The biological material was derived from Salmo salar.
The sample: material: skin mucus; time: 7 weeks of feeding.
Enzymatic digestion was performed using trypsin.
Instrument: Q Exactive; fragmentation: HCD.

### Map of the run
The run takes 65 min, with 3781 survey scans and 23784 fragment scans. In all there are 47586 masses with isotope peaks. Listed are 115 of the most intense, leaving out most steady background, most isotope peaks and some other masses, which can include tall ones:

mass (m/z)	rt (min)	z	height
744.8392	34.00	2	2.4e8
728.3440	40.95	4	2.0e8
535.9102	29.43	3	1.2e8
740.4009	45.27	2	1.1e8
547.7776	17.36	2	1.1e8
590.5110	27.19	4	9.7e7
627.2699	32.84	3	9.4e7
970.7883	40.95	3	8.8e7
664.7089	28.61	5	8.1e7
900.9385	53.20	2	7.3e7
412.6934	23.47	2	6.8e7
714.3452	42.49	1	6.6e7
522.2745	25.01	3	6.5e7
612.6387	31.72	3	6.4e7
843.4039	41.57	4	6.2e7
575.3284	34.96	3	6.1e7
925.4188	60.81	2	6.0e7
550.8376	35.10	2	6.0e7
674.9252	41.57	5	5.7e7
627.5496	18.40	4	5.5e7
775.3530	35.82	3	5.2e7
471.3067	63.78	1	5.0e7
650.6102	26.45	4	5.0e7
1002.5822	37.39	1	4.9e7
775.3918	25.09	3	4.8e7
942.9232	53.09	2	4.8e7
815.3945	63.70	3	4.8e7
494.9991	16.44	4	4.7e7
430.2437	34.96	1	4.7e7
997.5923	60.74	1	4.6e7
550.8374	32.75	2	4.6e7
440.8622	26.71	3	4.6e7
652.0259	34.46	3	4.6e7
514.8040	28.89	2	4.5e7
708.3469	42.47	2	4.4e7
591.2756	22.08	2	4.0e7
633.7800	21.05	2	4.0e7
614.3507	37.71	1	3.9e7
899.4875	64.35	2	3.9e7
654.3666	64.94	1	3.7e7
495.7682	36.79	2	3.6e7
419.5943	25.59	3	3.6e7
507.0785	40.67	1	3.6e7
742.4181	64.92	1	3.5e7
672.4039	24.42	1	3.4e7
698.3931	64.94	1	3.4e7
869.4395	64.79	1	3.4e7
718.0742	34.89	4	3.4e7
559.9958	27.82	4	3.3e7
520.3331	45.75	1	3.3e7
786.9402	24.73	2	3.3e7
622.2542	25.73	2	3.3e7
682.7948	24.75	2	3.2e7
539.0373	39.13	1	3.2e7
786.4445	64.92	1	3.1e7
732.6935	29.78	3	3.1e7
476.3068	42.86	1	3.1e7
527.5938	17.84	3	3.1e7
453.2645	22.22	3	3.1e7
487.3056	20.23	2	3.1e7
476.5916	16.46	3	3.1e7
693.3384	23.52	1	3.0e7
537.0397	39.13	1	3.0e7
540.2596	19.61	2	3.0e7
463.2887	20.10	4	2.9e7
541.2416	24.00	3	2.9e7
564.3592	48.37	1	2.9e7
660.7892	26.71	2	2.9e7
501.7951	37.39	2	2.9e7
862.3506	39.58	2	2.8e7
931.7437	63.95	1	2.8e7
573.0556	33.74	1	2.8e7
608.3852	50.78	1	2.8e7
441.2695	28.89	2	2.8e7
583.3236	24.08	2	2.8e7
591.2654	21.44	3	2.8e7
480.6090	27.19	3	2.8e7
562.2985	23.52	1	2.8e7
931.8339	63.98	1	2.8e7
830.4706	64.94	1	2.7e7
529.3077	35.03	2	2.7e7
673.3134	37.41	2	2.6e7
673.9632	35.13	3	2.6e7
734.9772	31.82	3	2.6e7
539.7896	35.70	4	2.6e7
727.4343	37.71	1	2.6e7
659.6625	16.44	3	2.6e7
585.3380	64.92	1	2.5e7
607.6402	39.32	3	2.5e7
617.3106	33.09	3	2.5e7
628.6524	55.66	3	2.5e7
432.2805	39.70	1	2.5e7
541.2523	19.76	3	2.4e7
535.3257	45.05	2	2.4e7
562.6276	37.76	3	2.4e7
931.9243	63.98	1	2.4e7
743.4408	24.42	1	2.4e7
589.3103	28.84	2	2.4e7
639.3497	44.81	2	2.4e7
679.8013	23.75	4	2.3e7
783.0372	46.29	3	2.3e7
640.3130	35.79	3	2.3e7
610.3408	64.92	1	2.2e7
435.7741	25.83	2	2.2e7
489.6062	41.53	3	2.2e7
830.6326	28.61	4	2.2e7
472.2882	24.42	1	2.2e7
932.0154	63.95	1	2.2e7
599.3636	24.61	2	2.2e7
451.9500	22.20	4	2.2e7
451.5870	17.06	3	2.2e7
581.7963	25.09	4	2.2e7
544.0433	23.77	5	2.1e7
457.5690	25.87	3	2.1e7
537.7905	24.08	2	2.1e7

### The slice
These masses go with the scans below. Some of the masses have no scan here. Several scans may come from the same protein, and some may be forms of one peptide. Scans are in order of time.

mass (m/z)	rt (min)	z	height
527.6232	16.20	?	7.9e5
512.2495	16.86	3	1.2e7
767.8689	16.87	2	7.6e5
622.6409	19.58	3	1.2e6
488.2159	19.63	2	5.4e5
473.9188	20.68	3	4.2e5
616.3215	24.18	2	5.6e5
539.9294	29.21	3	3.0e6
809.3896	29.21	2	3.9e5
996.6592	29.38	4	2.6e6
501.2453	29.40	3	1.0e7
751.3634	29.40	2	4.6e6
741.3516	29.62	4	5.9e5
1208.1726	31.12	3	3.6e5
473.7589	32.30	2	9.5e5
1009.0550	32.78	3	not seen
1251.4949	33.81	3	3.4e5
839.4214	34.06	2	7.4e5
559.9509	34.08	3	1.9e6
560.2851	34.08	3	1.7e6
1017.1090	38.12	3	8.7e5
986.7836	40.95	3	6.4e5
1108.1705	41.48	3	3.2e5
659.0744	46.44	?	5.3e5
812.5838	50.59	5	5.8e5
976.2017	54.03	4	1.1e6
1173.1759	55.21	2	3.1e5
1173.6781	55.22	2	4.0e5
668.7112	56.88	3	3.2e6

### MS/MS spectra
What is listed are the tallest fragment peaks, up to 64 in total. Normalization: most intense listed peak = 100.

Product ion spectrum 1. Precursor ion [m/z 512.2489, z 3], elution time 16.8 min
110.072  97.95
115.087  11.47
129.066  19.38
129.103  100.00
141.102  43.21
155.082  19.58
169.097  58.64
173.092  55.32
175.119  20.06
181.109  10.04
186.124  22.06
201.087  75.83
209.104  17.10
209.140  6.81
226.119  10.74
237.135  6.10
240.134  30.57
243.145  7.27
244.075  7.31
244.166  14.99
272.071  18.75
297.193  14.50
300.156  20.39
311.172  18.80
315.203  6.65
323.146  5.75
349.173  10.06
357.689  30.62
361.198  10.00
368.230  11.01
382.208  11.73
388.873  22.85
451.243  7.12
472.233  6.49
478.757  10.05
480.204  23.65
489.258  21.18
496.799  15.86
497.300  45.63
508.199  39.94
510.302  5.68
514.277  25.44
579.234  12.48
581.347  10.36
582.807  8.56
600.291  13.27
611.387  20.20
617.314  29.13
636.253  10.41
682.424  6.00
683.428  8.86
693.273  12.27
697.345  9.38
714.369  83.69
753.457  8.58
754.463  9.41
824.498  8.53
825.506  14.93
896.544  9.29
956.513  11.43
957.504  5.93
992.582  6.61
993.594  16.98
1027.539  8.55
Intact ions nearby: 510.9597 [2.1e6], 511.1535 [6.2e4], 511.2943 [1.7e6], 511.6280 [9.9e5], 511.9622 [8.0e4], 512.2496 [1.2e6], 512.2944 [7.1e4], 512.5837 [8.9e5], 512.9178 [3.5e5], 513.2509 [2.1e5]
Candidate peptides:
1. [-17.0265]-QC[+57.0215]VHAGGKPQQWR - secure
From: Mucin-5AC (LOC106562293, A0ABM3CII3)
Fragment ions: {"y1": 175.119, "y2": 361.198, "y3": 489.258, "y4": 617.314, "y5": 714.369, "y5++": 357.689, "y8": 956.513, "y8++": 478.757, "y9": 1027.539, "y9++": 514.277, "y10++": 582.807, "y10+++": 388.873, "b2": 272.071, "b4": 508.199, "b5": 579.234, "b6": 636.253, "b7": 693.273, "y3-NH3": 472.233, "y4-NH3": 600.291, "y5-NH3": 697.345, "y5-NH3++": 349.173, "a2": 244.075, "a4": 480.204, "int(GGK)": 243.145, "int(HAGG)": 323.146, "immonium H": 110.072}
Probable second peptide in the scan: AEVAPAPAAAAPAKAPK, charge 3, m/z 510.96; its peaks: b2 201.087, y2 244.166, b3 300.156, y3 315.203, y6 611.387, y7 682.424, y9 824.498

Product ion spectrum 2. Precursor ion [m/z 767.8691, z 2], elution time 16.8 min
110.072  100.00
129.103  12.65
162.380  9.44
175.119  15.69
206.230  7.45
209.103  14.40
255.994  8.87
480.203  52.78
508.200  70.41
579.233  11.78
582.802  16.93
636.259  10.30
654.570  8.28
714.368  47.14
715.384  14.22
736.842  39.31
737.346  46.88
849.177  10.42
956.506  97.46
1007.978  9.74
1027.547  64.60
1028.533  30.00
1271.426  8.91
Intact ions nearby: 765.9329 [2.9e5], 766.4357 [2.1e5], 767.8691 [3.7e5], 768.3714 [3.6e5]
The same neutral mass as scan 1, in a different charge state and at about the same time. Shared peaks include scan 1's b4, b5, b6, y1, y5, y8, y9 and y10++.
Candidate peptides:
1. [-17.0265]-QC[+57.0215]VHAGGKPQQWR - secure
From: Mucin-5AC (LOC106562293, A0ABM3CII3)
Fragment ions: {"y1": 175.119, "y5": 714.368, "y8": 956.506, "y9": 1027.547, "y10++": 582.802, "b4": 508.200, "b5": 579.233, "b6": 636.259, "a4": 480.203, "int(HA)": 209.103, "immonium H": 110.072}

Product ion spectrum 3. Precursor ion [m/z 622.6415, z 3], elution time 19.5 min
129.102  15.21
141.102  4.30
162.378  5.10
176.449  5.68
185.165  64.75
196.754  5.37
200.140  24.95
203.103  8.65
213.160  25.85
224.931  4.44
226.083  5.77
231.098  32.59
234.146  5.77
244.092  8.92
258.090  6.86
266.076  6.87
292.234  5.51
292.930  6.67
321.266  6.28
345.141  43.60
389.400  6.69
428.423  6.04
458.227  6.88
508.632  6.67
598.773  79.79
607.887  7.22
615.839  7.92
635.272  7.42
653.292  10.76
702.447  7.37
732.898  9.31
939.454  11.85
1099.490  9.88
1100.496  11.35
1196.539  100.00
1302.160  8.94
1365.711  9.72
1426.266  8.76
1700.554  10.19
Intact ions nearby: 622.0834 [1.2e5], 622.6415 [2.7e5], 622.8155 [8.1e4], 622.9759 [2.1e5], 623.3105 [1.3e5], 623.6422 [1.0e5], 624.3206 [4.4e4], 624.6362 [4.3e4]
Candidate peptides:
1. VLTENIPC[+57.0215]GTKGTTC[+57.0215]SK - probable
From: a variant or close relative of Mucin-5AC (LOC106562293, A0ABM3CII3)
Fragment ions: {"y2": 234.146, "y6": 653.292, "y9": 939.454, "y10": 1099.490, "y11": 1196.539, "y11++": 598.773, "b2": 213.160, "y1-H2O": 129.102, "a2": 185.165, "int(TT)": 203.103, "int(EN-H2O)": 226.083, "int(TE)": 231.098, "int(EN)": 244.092, "int(PC[+57.0215])": 258.090, "int(TEN)": 345.141, "int(LTEN)": 458.227, "y10 iso1": 1100.496}

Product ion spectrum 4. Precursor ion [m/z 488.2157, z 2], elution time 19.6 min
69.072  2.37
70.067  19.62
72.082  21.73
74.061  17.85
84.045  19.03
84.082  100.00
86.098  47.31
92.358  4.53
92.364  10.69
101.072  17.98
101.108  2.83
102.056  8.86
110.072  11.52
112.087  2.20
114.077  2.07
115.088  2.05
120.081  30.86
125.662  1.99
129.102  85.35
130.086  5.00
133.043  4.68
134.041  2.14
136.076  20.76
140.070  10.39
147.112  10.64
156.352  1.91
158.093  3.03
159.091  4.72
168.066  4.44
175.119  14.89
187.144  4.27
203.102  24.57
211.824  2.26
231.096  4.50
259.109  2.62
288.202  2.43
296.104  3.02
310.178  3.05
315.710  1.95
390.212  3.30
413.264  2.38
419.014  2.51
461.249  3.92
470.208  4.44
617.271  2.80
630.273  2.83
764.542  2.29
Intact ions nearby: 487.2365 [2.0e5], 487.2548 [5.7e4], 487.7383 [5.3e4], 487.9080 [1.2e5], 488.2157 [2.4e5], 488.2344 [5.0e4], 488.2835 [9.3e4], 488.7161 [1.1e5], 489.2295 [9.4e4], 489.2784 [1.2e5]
Candidate peptides:
1. TEQFC[+57.0215]YK - secure
From: a variant or close relative of Mucin-5AC (LOC106562293, A0ABM3CII3)
Fragment ions: {"y1": 147.112, "y2": 310.178, "y3": 470.208, "y4": 617.271, "b2": 231.096, "y1-H2O": 129.102, "y1-NH3": 130.086, "a1": 74.061, "a2": 203.102, "immonium E-H2O": 84.045, "immonium K-NH3": 84.082, "immonium Q": 101.072, "immonium K": 101.108, "immonium E": 102.056, "immonium F": 120.081, "immonium C(cam)": 133.043, "immonium Y": 136.076}

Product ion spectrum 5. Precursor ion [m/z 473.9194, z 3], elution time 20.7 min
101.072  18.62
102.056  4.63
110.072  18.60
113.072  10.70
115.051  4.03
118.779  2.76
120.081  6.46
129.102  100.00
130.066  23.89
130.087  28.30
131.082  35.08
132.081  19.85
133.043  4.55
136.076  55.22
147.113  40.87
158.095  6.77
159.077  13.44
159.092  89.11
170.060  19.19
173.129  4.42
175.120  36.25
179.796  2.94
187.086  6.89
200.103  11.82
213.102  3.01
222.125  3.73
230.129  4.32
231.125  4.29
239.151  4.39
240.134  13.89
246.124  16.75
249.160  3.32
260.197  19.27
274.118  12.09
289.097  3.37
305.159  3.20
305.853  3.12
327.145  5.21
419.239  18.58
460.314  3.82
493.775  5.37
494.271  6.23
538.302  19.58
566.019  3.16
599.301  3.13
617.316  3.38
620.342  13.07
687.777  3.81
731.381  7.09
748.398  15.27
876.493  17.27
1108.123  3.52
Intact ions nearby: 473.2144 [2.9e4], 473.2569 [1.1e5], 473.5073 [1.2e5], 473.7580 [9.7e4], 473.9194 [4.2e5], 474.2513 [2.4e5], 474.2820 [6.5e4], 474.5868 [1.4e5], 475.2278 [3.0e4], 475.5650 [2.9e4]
Candidate peptides:
1. ASWAQKQC[+57.0215]SIIK - secure
From: a variant or close relative of Mucin-5AC (LOC106562293, A0ABM3CII3)
Fragment ions: {"y1": 147.113, "y2": 260.197, "y4": 460.314, "y5": 620.342, "y6": 748.398, "y7": 876.493, "y9++": 538.302, "b2": 159.077, "y1-H2O": 129.102, "y1-NH3": 130.087, "y6-NH3": 731.381, "y8-H2O++": 493.775, "y8-NH3++": 494.271, "b3-H2O": 327.145, "a2": 131.082, "int(AQ)": 200.103, "int(SW-CO)": 246.124, "int(SW)": 274.118, "int(QC[+57.0215])": 289.097, "immonium Q": 101.072, "immonium C(cam)": 133.043, "immonium W": 159.092}

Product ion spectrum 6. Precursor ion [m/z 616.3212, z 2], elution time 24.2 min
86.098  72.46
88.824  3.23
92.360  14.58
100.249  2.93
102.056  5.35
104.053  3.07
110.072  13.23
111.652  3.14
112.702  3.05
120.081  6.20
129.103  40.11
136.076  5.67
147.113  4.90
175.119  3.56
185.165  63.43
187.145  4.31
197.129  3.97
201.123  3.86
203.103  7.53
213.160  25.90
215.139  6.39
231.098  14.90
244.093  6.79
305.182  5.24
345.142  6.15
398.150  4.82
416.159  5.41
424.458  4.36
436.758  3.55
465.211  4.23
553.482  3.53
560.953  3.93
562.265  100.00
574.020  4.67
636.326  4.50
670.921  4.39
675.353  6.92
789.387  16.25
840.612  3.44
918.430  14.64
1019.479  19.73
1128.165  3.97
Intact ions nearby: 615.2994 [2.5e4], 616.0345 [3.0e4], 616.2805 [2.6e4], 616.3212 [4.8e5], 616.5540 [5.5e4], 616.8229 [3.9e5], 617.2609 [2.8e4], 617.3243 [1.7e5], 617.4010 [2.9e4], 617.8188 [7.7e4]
Compared with scan 3, the neutral mass is about 634.27 Da lighter. Shared peaks include scan 3's b2. Shifted by that mass: scan 3's y9 to 305.182 (y3 here), y10 to 465.211 (y4 here), y11 to 562.265 (y5 here).
Candidate peptides:
1. VLTENIPC[+57.0215]GTK - secure
From: a variant or close relative of Mucin-5AC (LOC106562293, A0ABM3CII3)
Fragment ions: {"y1": 147.113, "y3": 305.182, "y4": 465.211, "y5": 562.265, "y6": 675.353, "y7": 789.387, "y8": 918.430, "y9": 1019.479, "b2": 213.160, "y1-H2O": 129.103, "a2": 185.165, "int(LT-CO)": 187.145, "int(LT-H2O)": 197.129, "int(TE-CO)": 203.103, "int(LT)": 215.139, "int(TE)": 231.098, "int(EN)": 244.093, "int(TEN)": 345.142, "int(PC[+57.0215]GT)": 416.159, "immonium L/I": 86.098, "immonium E": 102.056}

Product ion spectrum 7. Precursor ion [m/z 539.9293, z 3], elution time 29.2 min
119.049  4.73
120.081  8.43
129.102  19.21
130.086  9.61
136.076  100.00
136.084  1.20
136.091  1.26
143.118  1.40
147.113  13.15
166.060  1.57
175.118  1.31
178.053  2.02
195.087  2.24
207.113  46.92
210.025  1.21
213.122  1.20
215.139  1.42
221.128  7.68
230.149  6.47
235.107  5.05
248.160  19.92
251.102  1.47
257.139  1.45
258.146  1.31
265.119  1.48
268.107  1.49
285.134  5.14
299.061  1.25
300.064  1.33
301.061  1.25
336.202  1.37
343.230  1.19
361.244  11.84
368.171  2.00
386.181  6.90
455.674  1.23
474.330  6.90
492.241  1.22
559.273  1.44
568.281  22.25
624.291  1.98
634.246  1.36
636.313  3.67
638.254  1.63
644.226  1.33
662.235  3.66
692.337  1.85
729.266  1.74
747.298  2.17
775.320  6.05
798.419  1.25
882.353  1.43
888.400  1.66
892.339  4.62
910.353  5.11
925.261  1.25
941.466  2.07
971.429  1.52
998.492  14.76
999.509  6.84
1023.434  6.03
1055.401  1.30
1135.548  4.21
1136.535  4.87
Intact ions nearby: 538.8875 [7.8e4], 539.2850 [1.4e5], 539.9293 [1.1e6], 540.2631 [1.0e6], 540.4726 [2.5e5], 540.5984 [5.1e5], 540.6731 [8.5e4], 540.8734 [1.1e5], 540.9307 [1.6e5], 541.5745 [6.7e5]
Candidate peptides:
1. AYTFHGGC[+57.0215]SYILTK - secure
From: Mucin-5AC (LOC106562293, A0ABM3CII3)
Fragment ions: {"y1": 147.113, "y2": 248.160, "y3": 361.244, "y4": 474.330, "y8": 941.466, "y9": 998.492, "y10": 1135.548, "y10++": 568.281, "y12++": 692.337, "b2": 235.107, "y1-H2O": 129.102, "y1-NH3": 130.086, "y2-H2O": 230.149, "y3-H2O": 343.230, "y10-H2O++": 559.273, "a2": 207.113, "int(HG)": 195.087, "int(LT)": 215.139, "int(SY)": 251.102, "int(FH-CO)": 257.139, "int(YT)": 265.119, "int(FH)": 285.134, "int(TFH-H2O)": 368.171, "int(TFH)": 386.181, "immonium F": 120.081, "immonium Y": 136.076}

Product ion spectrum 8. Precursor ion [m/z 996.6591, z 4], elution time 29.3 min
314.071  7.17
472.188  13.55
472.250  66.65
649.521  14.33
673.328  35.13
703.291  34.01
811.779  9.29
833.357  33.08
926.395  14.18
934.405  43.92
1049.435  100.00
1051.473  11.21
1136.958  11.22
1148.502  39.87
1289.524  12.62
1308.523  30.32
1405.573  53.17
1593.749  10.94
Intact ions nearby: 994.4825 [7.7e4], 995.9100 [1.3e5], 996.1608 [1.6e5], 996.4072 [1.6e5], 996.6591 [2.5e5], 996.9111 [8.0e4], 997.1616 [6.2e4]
Candidate peptides:
1. TKQFC[+57.0215]YKTC[+57.0215]PYNMEYQEC[+57.0215]GSPC[+57.0215]VDTC[+57.0215]SNPEAR with an M+3 precursor - probable
From: Mucin-5AC (LOC106562293, A0ABM3CII3)
Fragment ions: {"y4": 472.250, "y6": 673.328, "y7": 833.357, "y8": 934.405, "y9": 1049.435, "y10": 1148.502, "y11": 1308.523, "y12": 1405.573, "y12++": 703.291, "b14++": 926.395, "int(PC[+57.0215]VD)": 472.188}

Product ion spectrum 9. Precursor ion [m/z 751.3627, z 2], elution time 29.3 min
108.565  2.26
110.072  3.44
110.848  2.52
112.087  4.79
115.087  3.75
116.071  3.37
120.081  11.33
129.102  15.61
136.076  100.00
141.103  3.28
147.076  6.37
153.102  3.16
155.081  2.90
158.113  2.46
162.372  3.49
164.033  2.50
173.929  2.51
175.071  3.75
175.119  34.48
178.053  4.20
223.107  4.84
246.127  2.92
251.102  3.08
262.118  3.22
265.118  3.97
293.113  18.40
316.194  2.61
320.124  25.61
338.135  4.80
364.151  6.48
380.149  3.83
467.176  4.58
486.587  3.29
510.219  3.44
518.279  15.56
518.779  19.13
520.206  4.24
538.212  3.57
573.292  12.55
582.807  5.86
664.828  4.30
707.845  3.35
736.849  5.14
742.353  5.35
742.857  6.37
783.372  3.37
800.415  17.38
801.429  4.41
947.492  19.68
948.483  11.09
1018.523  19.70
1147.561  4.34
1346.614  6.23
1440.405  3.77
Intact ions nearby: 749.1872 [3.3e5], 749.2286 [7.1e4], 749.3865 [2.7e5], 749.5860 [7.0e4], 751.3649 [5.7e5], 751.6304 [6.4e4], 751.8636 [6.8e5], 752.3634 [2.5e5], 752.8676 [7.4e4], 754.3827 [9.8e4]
Candidate peptides:
1. SSYEAFNIQMRR - secure
From: Mucin-5AC (LOC106562293, A0ABM3CII3)
Fragment ions: {"y1": 175.119, "y8++": 518.279, "y9++": 582.807, "y11++": 707.845, "b2": 175.071, "b3": 338.135, "b4": 467.176, "b5": 538.212, "y4-NH3": 573.292, "y6-NH3": 800.415, "y7-NH3": 947.492, "y8-NH3": 1018.523, "y9-NH3": 1147.561, "b3-H2O": 320.124, "b5-H2O": 520.206, "a2": 147.076, "a5": 510.219, "precursor-H2O++": 742.353, "precursor-NH3++": 742.857, "int(SY-CO)": 223.107, "int(SY)": 251.102, "int(FN)": 262.118, "int(YE-CO)": 265.118, "int(YE)": 293.113, "int(YEA)": 364.151, "immonium R-NH3": 112.087, "immonium F": 120.081, "immonium Y": 136.076, "y8++ iso1": 518.779}

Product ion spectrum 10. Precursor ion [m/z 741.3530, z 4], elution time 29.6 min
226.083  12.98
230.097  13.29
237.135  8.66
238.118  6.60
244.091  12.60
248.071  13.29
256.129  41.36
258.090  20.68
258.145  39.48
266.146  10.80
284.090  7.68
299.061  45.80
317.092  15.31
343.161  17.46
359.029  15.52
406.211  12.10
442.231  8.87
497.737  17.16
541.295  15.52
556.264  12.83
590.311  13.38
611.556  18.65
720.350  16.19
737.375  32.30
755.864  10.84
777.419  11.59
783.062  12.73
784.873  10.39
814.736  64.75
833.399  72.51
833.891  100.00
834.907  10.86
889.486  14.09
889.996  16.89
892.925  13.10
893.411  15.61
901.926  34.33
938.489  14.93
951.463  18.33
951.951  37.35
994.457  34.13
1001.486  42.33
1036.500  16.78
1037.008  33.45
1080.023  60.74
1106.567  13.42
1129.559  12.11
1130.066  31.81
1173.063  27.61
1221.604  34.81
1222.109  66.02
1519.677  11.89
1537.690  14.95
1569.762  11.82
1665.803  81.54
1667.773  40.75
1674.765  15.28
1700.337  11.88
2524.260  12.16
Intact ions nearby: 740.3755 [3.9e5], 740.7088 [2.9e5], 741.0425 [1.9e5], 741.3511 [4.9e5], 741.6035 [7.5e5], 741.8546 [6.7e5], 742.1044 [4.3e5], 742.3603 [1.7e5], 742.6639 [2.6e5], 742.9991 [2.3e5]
Candidate peptides:
1. VSSSC[+57.0215]PSVSAVVHPC[+57.0215]TSNPYRASWAQK - probable
From: a variant or close relative of Mucin-5AC (LOC106562293, A0ABM3CII3)
Fragment ions: {"y9": 1106.567, "y13++": 784.873, "y14": 1665.803, "y14++": 833.399, "y15++": 901.926, "y16++": 951.463, "y18++": 1036.500, "y19++": 1080.023, "y19+++": 720.350, "y20++": 1129.559, "y21++": 1173.063, "y22++": 1221.604, "y22+++": 814.736, "y2-NH3": 258.145, "y15-H2O++": 892.925, "y15-NH3++": 893.411, "b3-H2O": 256.129, "b4-H2O": 343.161, "int(C[+57.0215]P-CO)": 230.097, "int(VH)": 237.135, "int(SC[+57.0215])": 248.071, "int(C[+57.0215]P)": 258.090, "int(PSVSA)": 442.231, "int(PSVSAV)": 541.295, "y18++ iso1": 1037.008, "y20++ iso1": 1130.066, "y22++ iso1": 1222.109}

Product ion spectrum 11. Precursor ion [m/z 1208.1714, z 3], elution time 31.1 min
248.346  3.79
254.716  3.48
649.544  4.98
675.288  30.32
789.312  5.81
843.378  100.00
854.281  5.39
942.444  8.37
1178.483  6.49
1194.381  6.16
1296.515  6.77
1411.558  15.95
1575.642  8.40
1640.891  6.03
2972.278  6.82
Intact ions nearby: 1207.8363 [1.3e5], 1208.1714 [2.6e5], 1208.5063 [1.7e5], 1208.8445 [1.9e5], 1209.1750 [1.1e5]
Candidate peptides:
1. C[+57.0215]VVREQC[+57.0215]GC[+57.0215]FDYEGNQYTNGQNVPAPNC[+57.0215]ER with an M+1 precursor - uncertain
2. C[+57.0215]VVREQC[+57.0215]GC[+57.0215]FDYEGNQYTN[+0.9840]GQNVPAPNC[+57.0215]ER - outside chance
A deamidated peptide is hard to tell from a heavier isotope of the unmodified one.
From: a variant or close relative of Mucin-5AC (LOC106562293, A0ABM3CII3), if the peptide is right
Fragment ions for the leading candidate: {"y5": 675.288, "y7": 843.378, "y8": 942.444, "b10": 1296.515, "b11": 1411.558}

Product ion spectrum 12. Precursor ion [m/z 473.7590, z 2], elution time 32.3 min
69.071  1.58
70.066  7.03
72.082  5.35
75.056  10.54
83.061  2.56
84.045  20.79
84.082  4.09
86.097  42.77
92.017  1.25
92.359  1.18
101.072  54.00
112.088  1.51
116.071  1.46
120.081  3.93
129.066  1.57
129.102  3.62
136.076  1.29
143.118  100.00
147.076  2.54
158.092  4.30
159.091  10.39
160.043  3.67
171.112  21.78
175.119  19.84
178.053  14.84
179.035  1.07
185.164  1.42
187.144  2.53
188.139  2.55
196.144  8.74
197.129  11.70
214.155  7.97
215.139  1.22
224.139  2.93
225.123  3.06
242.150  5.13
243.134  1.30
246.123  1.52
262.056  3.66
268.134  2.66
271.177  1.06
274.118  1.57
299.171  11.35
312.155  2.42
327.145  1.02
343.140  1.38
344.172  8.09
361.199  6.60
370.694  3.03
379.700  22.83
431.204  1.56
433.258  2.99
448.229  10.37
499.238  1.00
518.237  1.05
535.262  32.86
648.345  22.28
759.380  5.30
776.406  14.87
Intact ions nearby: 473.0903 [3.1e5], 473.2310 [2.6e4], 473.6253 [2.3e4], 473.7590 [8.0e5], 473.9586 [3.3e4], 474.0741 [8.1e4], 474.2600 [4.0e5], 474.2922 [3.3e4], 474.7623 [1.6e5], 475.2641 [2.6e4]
Candidate peptides:
1. GIQLSSWR - secure
From: a variant or close relative of Mucin-5AC (LOC106562293, A0ABM3CII3)
Fragment ions: {"y1": 175.119, "y2": 361.199, "y3": 448.229, "y4": 535.262, "y4++": 268.134, "y5": 648.345, "y6": 776.406, "b2": 171.112, "b3": 299.171, "y1-NH3": 158.092, "y2-NH3": 344.172, "y3-NH3": 431.204, "y4-NH3": 518.237, "y6-NH3": 759.380, "y6-H2O++": 379.700, "a2": 143.118, "a3": 271.177, "int(IQ-CO)": 214.155, "int(IQ)": 242.150, "int(SW-CO)": 246.123, "int(SW)": 274.118, "immonium Q-NH3": 84.045, "immonium L/I": 86.097, "immonium Q": 101.072, "immonium R-NH3": 112.088, "immonium W": 159.091}

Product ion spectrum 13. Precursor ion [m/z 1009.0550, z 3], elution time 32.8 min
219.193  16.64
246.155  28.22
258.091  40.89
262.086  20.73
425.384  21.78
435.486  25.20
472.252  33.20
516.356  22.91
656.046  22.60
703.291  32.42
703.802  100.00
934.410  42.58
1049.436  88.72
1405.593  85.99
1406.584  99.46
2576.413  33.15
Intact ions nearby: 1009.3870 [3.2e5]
Candidate peptides:
1. TC[+57.0215]PYNMEYQEC[+57.0215]GSPC[+57.0215]VDTC[+57.0215]SNPEAR - probable
From: Mucin-5AC (LOC106562293, A0ABM3CII3)
Fragment ions: {"y2": 246.155, "y4": 472.252, "y8": 934.410, "y9": 1049.436, "y12": 1405.593, "y12++": 703.291, "b2": 262.086, "int(C[+57.0215]P)": 258.091}

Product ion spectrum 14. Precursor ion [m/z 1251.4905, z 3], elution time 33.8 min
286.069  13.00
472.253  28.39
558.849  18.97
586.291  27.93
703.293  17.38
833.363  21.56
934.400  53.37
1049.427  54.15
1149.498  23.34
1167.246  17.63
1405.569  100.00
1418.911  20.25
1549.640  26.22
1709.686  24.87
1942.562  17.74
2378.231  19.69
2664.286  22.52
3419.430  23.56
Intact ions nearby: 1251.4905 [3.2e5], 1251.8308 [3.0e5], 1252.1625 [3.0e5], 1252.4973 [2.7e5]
Candidate peptides:
1. QFC[+57.0215]YKTC[+57.0215]PYNMEYQEC[+57.0215]GSPC[+57.0215]VDTC[+57.0215]SNPEAR with an M+1 precursor - outside chance
2. QFC[+57.0215]YKTC[+57.0215]PYN[+0.9840]MEYQEC[+57.0215]GSPC[+57.0215]VDTC[+57.0215]SNPEAR - outside chance
3. Q[+0.9840]FC[+57.0215]YKTC[+57.0215]PYNMEYQEC[+57.0215]GSPC[+57.0215]VDTC[+57.0215]SNPEAR - outside chance
4. QFC[+57.0215]YKTC[+57.0215]PYNMEYQ[+0.9840]EC[+57.0215]GSPC[+57.0215]VDTC[+57.0215]SNPEAR - outside chance
A deamidated peptide is hard to tell from a heavier isotope of the unmodified one.
From: Mucin-5AC (LOC106562293, A0ABM3CII3)
Fragment ions for the leading candidate: {"y4": 472.253, "y5": 586.291, "y7": 833.363, "y8": 934.400, "y9": 1049.427, "y12": 1405.569, "y12++": 703.293, "y14": 1549.640, "y15": 1709.686}

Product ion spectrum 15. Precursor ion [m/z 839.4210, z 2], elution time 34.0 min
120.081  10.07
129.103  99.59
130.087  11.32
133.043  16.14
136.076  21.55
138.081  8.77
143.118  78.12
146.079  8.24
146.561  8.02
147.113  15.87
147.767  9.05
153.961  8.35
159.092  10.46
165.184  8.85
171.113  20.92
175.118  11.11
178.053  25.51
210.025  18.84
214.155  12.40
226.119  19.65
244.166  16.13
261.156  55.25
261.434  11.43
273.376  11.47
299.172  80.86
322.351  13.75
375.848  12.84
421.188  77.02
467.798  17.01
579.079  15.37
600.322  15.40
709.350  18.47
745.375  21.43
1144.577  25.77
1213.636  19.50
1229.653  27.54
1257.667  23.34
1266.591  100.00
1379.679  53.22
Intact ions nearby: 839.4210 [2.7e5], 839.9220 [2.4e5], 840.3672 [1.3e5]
Relative to scan 12, this peptide measures about 731.32 Da heavier. The peaks in common include that scan's b2 and b3. Shifted by that mass: that scan's y4 to 1266.591 (y10 here), y5 to 1379.679 (y11 here).
Candidate peptides:
1. GIQLSSWRDTIC[+57.0215]NK - secure
From: a variant or close relative of Mucin-5AC (LOC106562293, A0ABM3CII3)
Fragment ions: {"y1": 147.113, "y2": 261.156, "y3": 421.188, "y10": 1266.591, "y11": 1379.679, "b2": 171.113, "b3": 299.172, "b10": 1144.577, "b11": 1257.667, "b12++": 709.350, "y1-H2O": 129.103, "y1-NH3": 130.087, "a2": 143.118, "immonium C(cam)": 133.043, "immonium W": 159.092}

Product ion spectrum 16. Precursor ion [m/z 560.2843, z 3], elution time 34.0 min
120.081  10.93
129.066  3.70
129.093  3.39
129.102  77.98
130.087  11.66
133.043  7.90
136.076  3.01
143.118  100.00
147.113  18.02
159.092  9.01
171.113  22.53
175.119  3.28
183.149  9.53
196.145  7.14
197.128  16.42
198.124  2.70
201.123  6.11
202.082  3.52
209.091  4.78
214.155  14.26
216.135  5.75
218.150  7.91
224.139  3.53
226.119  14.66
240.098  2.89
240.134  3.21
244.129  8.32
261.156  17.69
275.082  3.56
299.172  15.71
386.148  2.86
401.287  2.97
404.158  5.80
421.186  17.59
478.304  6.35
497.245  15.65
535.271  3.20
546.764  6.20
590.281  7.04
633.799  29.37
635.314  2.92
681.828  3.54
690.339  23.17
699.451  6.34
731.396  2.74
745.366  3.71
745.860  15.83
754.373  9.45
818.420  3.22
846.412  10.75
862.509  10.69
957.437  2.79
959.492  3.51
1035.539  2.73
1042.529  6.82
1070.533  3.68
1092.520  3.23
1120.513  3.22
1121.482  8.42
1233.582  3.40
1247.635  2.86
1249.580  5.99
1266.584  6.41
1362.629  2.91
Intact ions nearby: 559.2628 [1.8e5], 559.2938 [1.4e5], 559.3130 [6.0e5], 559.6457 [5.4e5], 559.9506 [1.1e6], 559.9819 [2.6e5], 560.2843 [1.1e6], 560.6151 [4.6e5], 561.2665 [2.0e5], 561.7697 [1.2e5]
Candidate peptides:
1. GIQLSSWRDTIC[+57.0215]NK with an M+1 precursor - secure
From: a variant or close relative of Mucin-5AC (LOC106562293, A0ABM3CII3)
Fragment ions: {"y1": 147.113, "y2": 261.156, "y3": 421.186, "y5": 635.314, "y8": 1092.520, "y8++": 546.764, "y9++": 590.281, "y10": 1266.584, "y10++": 633.799, "y11++": 690.339, "y12++": 754.373, "b2": 171.113, "b3": 299.172, "y1-H2O": 129.102, "y1-NH3": 130.087, "y2-NH3": 244.129, "y3-NH3": 404.158, "y11-NH3": 1362.629, "y11-NH3++": 681.828, "y12-H2O++": 745.366, "y12-NH3++": 745.860, "a2": 143.118, "int(LS)": 201.123, "int(C[+57.0215]N)": 275.082, "immonium C(cam)": 133.043, "immonium W": 159.092}

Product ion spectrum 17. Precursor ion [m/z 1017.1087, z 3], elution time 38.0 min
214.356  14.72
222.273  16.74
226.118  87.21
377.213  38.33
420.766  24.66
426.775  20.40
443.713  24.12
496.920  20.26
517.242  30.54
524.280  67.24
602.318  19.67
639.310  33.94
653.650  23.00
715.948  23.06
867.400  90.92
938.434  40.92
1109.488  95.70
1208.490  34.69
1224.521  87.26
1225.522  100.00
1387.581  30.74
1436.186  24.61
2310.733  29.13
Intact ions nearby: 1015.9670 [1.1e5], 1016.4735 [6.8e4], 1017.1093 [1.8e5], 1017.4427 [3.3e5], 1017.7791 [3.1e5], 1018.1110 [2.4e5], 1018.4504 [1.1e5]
Candidate peptides:
1. LSPQYQGQVC[+57.0215]GLC[+57.0215]GNYDGNANNDFTTR - probable
From: a variant or close relative of Mucin-5AC (LOC106562293, A0ABM3CII3)
Fragment ions: {"y3": 377.213, "y4": 524.280, "y5": 639.310, "y7": 867.400, "y8": 938.434, "y10": 1109.488, "y11": 1224.521, "y12": 1387.581, "int(PQ)": 226.118, "int(PQYQ)": 517.242, "y11 iso1": 1225.522}

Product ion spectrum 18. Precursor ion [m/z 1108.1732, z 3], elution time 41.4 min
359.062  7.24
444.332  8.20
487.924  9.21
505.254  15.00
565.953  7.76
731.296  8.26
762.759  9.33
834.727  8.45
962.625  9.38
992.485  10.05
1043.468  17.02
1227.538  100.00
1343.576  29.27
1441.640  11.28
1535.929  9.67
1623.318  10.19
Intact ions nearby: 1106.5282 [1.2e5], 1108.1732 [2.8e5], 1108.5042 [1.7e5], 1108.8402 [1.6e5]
Candidate peptides:
1. QC[+57.0215]SIIKSDVFTAC[+57.0215]QNQVDPSPYYDAC[+57.0215]VR with an M+1 precursor - uncertain
From: a variant or close relative of Mucin-5AC (LOC106562293, A0ABM3CII3), if the peptide is right
Fragment ions: {"y4": 505.254, "y8": 1043.468, "y10": 1227.538, "y12": 1441.640}

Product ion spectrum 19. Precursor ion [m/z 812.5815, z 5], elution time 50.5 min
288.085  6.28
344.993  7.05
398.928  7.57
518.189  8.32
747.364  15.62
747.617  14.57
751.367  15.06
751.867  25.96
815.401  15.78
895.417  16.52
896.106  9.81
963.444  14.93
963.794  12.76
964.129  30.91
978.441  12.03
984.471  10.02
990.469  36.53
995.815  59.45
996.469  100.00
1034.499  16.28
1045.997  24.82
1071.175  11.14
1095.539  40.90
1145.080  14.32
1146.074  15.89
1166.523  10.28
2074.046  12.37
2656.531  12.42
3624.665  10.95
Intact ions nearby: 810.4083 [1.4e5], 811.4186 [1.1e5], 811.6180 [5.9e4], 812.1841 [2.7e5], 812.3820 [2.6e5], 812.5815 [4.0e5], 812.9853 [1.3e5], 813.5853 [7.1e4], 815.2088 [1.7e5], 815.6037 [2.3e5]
Candidate peptides:
1. TFDGDFFQLPSTC[+57.0215]NHVVTSLC[+57.0215]KSSYEAFNIQMRR with an M+3 precursor - outside chance
2. TFDGDFFQLPSTC[+57.0215]N[+0.9840]HVVTSLC[+57.0215]KSSYEAFNIQMRR with an M+2 precursor - outside chance
3. TFDGDFFQ[+0.9840]LPSTC[+57.0215]NHVVTSLC[+57.0215]KSSYEAFNIQMRR with an M+2 precursor - outside chance
A deamidated peptide is hard to tell from a heavier isotope of the unmodified one.
From: Mucin-5AC (LOC106562293, A0ABM3CII3), if the peptide is right
Fragment ions for the leading candidate: {"y12++": 751.367, "y13++": 815.401, "y14++": 895.417, "y17++": 1045.997, "y18++": 1095.539, "y19++": 1145.080, "y24+++": 963.444, "y25+++": 995.815, "b5-H2O": 518.189, "y12++ iso1": 751.867}

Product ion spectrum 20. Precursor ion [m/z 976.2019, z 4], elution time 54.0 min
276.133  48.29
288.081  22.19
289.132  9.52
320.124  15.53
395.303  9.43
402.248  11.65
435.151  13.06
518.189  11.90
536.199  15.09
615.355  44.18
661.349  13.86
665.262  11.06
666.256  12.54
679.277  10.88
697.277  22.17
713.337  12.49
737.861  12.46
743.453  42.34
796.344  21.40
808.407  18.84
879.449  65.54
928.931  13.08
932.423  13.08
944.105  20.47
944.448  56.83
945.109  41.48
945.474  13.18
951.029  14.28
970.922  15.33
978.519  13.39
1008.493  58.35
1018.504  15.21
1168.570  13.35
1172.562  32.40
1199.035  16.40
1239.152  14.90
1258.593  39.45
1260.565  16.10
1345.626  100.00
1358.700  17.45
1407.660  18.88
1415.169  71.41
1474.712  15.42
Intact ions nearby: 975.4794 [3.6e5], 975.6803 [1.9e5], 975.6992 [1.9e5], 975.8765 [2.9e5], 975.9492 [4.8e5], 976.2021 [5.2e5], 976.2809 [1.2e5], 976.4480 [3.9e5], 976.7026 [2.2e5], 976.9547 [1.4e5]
Candidate peptides:
1. TFDGDFFQLPSTC[+57.0215]NHVVTSLC[+57.0215]KSSYEAFNIQMR with an M+2 precursor - probable
From: Mucin-5AC (LOC106562293, A0ABM3CII3)
Fragment ions: {"y5": 661.349, "y6": 808.407, "y7": 879.449, "y8": 1008.493, "y10": 1258.593, "y11": 1345.626, "y24++": 1415.169, "b5": 536.199, "y2-NH3": 289.132, "b5-H2O": 518.189, "b6-H2O": 665.262, "int(DGD)": 288.081, "int(FDG)": 320.124, "int(FDGD)": 435.151, "int(PSTC[+57.0215]NH)": 697.277}

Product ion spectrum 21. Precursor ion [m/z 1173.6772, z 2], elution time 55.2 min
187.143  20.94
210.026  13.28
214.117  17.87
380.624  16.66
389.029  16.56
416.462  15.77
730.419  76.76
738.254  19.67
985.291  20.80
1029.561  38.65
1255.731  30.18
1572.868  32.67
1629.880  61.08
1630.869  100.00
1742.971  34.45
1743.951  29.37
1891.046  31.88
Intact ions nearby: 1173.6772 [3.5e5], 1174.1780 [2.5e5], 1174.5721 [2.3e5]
Candidate peptides:
1. TIKLFLGTSELLLADGTAQVVR with an M+1 precursor - probable
From: a variant or close relative of Mucin-5AC (LOC106562293, A0ABM3CII3)
Fragment ions: {"y7": 730.419, "y10": 1029.561, "y12": 1255.731, "y15": 1572.868, "y16": 1629.880, "y17": 1742.971, "a2": 187.143, "y16 iso1": 1630.869}

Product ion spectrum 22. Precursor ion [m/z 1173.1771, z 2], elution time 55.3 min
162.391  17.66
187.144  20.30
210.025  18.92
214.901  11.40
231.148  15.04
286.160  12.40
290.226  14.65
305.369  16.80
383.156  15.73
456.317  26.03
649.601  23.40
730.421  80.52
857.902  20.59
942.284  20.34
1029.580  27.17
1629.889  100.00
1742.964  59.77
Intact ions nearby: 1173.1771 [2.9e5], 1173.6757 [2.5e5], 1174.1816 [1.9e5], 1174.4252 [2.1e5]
Candidate peptides:
1. TIKLFLGTSELLLADGTAQVVR - uncertain
From: a variant or close relative of Mucin-5AC (LOC106562293, A0ABM3CII3), if the peptide is right
Fragment ions: {"y7": 730.421, "y10": 1029.580, "y16": 1629.889, "y17": 1742.964, "b4": 456.317, "a2": 187.144}

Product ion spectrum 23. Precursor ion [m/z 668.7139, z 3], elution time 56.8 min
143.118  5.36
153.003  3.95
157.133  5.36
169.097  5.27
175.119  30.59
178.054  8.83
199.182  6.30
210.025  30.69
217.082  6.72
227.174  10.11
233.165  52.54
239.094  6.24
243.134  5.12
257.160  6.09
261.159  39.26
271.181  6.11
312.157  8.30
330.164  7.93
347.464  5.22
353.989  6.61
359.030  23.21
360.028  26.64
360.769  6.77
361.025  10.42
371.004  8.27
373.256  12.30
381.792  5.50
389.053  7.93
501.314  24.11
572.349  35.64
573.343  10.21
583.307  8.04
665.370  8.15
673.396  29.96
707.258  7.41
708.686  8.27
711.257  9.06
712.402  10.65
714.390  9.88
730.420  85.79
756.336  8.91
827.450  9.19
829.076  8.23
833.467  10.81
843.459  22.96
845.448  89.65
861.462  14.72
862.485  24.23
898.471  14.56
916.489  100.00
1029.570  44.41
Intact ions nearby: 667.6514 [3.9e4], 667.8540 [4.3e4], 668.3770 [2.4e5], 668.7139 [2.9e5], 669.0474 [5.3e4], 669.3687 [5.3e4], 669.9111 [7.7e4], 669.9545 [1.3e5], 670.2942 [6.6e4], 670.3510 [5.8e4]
Candidate peptides:
1. LFLGTSELLLADGTAQVVR with an M+1 precursor - secure
From: a variant or close relative of Mucin-5AC (LOC106562293, A0ABM3CII3)
Fragment ions: {"y1": 175.119, "y3": 373.256, "y4": 501.314, "y5": 572.349, "y6": 673.396, "y7": 730.420, "y8": 845.448, "y9": 916.489, "y10": 1029.570, "b2": 261.159, "y2-NH3": 257.160, "y7-H2O": 712.402, "y9-H2O": 898.471, "b8-H2O": 843.459, "a2": 233.165, "int(LL-CO)": 199.182, "int(SE)": 217.082, "int(LL)": 227.174, "int(EL)": 243.134, "int(SEL-H2O)": 312.157, "int(SEL)": 330.164}

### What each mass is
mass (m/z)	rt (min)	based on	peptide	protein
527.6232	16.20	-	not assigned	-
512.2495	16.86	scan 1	[-17.0265]-QC[+57.0215]VHAGGKPQQWR	Mucin-5AC (A0ABM3CII3)
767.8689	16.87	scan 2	[-17.0265]-QC[+57.0215]VHAGGKPQQWR	Mucin-5AC (A0ABM3CII3)
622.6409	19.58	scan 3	VLTENIPC[+57.0215]GTKGTTC[+57.0215]SK	a variant or close relative of Mucin-5AC (A0ABM3CII3)
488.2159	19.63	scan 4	TEQFC[+57.0215]YK	a variant or close relative of Mucin-5AC (A0ABM3CII3)
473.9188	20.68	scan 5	ASWAQKQC[+57.0215]SIIK	a variant or close relative of Mucin-5AC (A0ABM3CII3)
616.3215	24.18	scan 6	VLTENIPC[+57.0215]GTK	a variant or close relative of Mucin-5AC (A0ABM3CII3)
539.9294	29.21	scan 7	AYTFHGGC[+57.0215]SYILTK	Mucin-5AC (A0ABM3CII3)
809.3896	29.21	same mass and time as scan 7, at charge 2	AYTFHGGC[+57.0215]SYILTK	Mucin-5AC (A0ABM3CII3)
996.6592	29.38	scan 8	TKQFC[+57.0215]YKTC[+57.0215]PYNMEYQEC[+57.0215]GSPC[+57.0215]VDTC[+57.0215]SNPEAR with an M+3 precursor	Mucin-5AC (A0ABM3CII3)
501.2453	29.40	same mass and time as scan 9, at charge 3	SSYEAFNIQMRR	Mucin-5AC (A0ABM3CII3)
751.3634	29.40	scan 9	SSYEAFNIQMRR	Mucin-5AC (A0ABM3CII3)
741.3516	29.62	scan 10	VSSSC[+57.0215]PSVSAVVHPC[+57.0215]TSNPYRASWAQK	a variant or close relative of Mucin-5AC (A0ABM3CII3)
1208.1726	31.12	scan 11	C[+57.0215]VVREQC[+57.0215]GC[+57.0215]FDYEGNQYTNGQNVPAPNC[+57.0215]ER with an M+1 precursor (uncertain)	a variant or close relative of Mucin-5AC (A0ABM3CII3), if the peptide is right
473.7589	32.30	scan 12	GIQLSSWR	a variant or close relative of Mucin-5AC (A0ABM3CII3)
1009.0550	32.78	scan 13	TC[+57.0215]PYNMEYQEC[+57.0215]GSPC[+57.0215]VDTC[+57.0215]SNPEAR	Mucin-5AC (A0ABM3CII3)
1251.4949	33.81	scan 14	QFC[+57.0215]YKTC[+57.0215]PYNMEYQEC[+57.0215]GSPC[+57.0215]VDTC[+57.0215]SNPEAR with an M+1 precursor (uncertain)	Mucin-5AC (A0ABM3CII3)
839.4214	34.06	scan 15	GIQLSSWRDTIC[+57.0215]NK	a variant or close relative of Mucin-5AC (A0ABM3CII3)
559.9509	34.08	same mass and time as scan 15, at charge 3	GIQLSSWRDTIC[+57.0215]NK	a variant or close relative of Mucin-5AC (A0ABM3CII3)
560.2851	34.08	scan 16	GIQLSSWRDTIC[+57.0215]NK with an M+1 precursor	a variant or close relative of Mucin-5AC (A0ABM3CII3)
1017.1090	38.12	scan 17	LSPQYQGQVC[+57.0215]GLC[+57.0215]GNYDGNANNDFTTR	a variant or close relative of Mucin-5AC (A0ABM3CII3)
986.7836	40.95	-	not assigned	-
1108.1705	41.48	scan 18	QC[+57.0215]SIIKSDVFTAC[+57.0215]QNQVDPSPYYDAC[+57.0215]VR with an M+1 precursor (uncertain)	a variant or close relative of Mucin-5AC (A0ABM3CII3), if the peptide is right
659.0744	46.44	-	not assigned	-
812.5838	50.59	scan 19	TFDGDFFQLPSTC[+57.0215]NHVVTSLC[+57.0215]KSSYEAFNIQMRR with an M+3 precursor (only a guess)	Mucin-5AC (A0ABM3CII3), if the peptide is right
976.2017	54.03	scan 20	TFDGDFFQLPSTC[+57.0215]NHVVTSLC[+57.0215]KSSYEAFNIQMR with an M+2 precursor	Mucin-5AC (A0ABM3CII3)
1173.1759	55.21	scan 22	TIKLFLGTSELLLADGTAQVVR (uncertain)	a variant or close relative of Mucin-5AC (A0ABM3CII3), if the peptide is right
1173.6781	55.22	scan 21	TIKLFLGTSELLLADGTAQVVR with an M+1 precursor	a variant or close relative of Mucin-5AC (A0ABM3CII3)
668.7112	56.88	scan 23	LFLGTSELLLADGTAQVVR with an M+1 precursor	a variant or close relative of Mucin-5AC (A0ABM3CII3)

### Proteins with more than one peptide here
- Scans 1, 2, 3, 4, 5, 6, 7, 8, 9, 10, 12, 13, 14, 15, 16, 17, 20, 21 and 23: 17 peptides of Mucin-5AC (LOC106562293, A0ABM3CII3) or of its close relatives. Scans 11, 18, 19 and 22 may belong here too.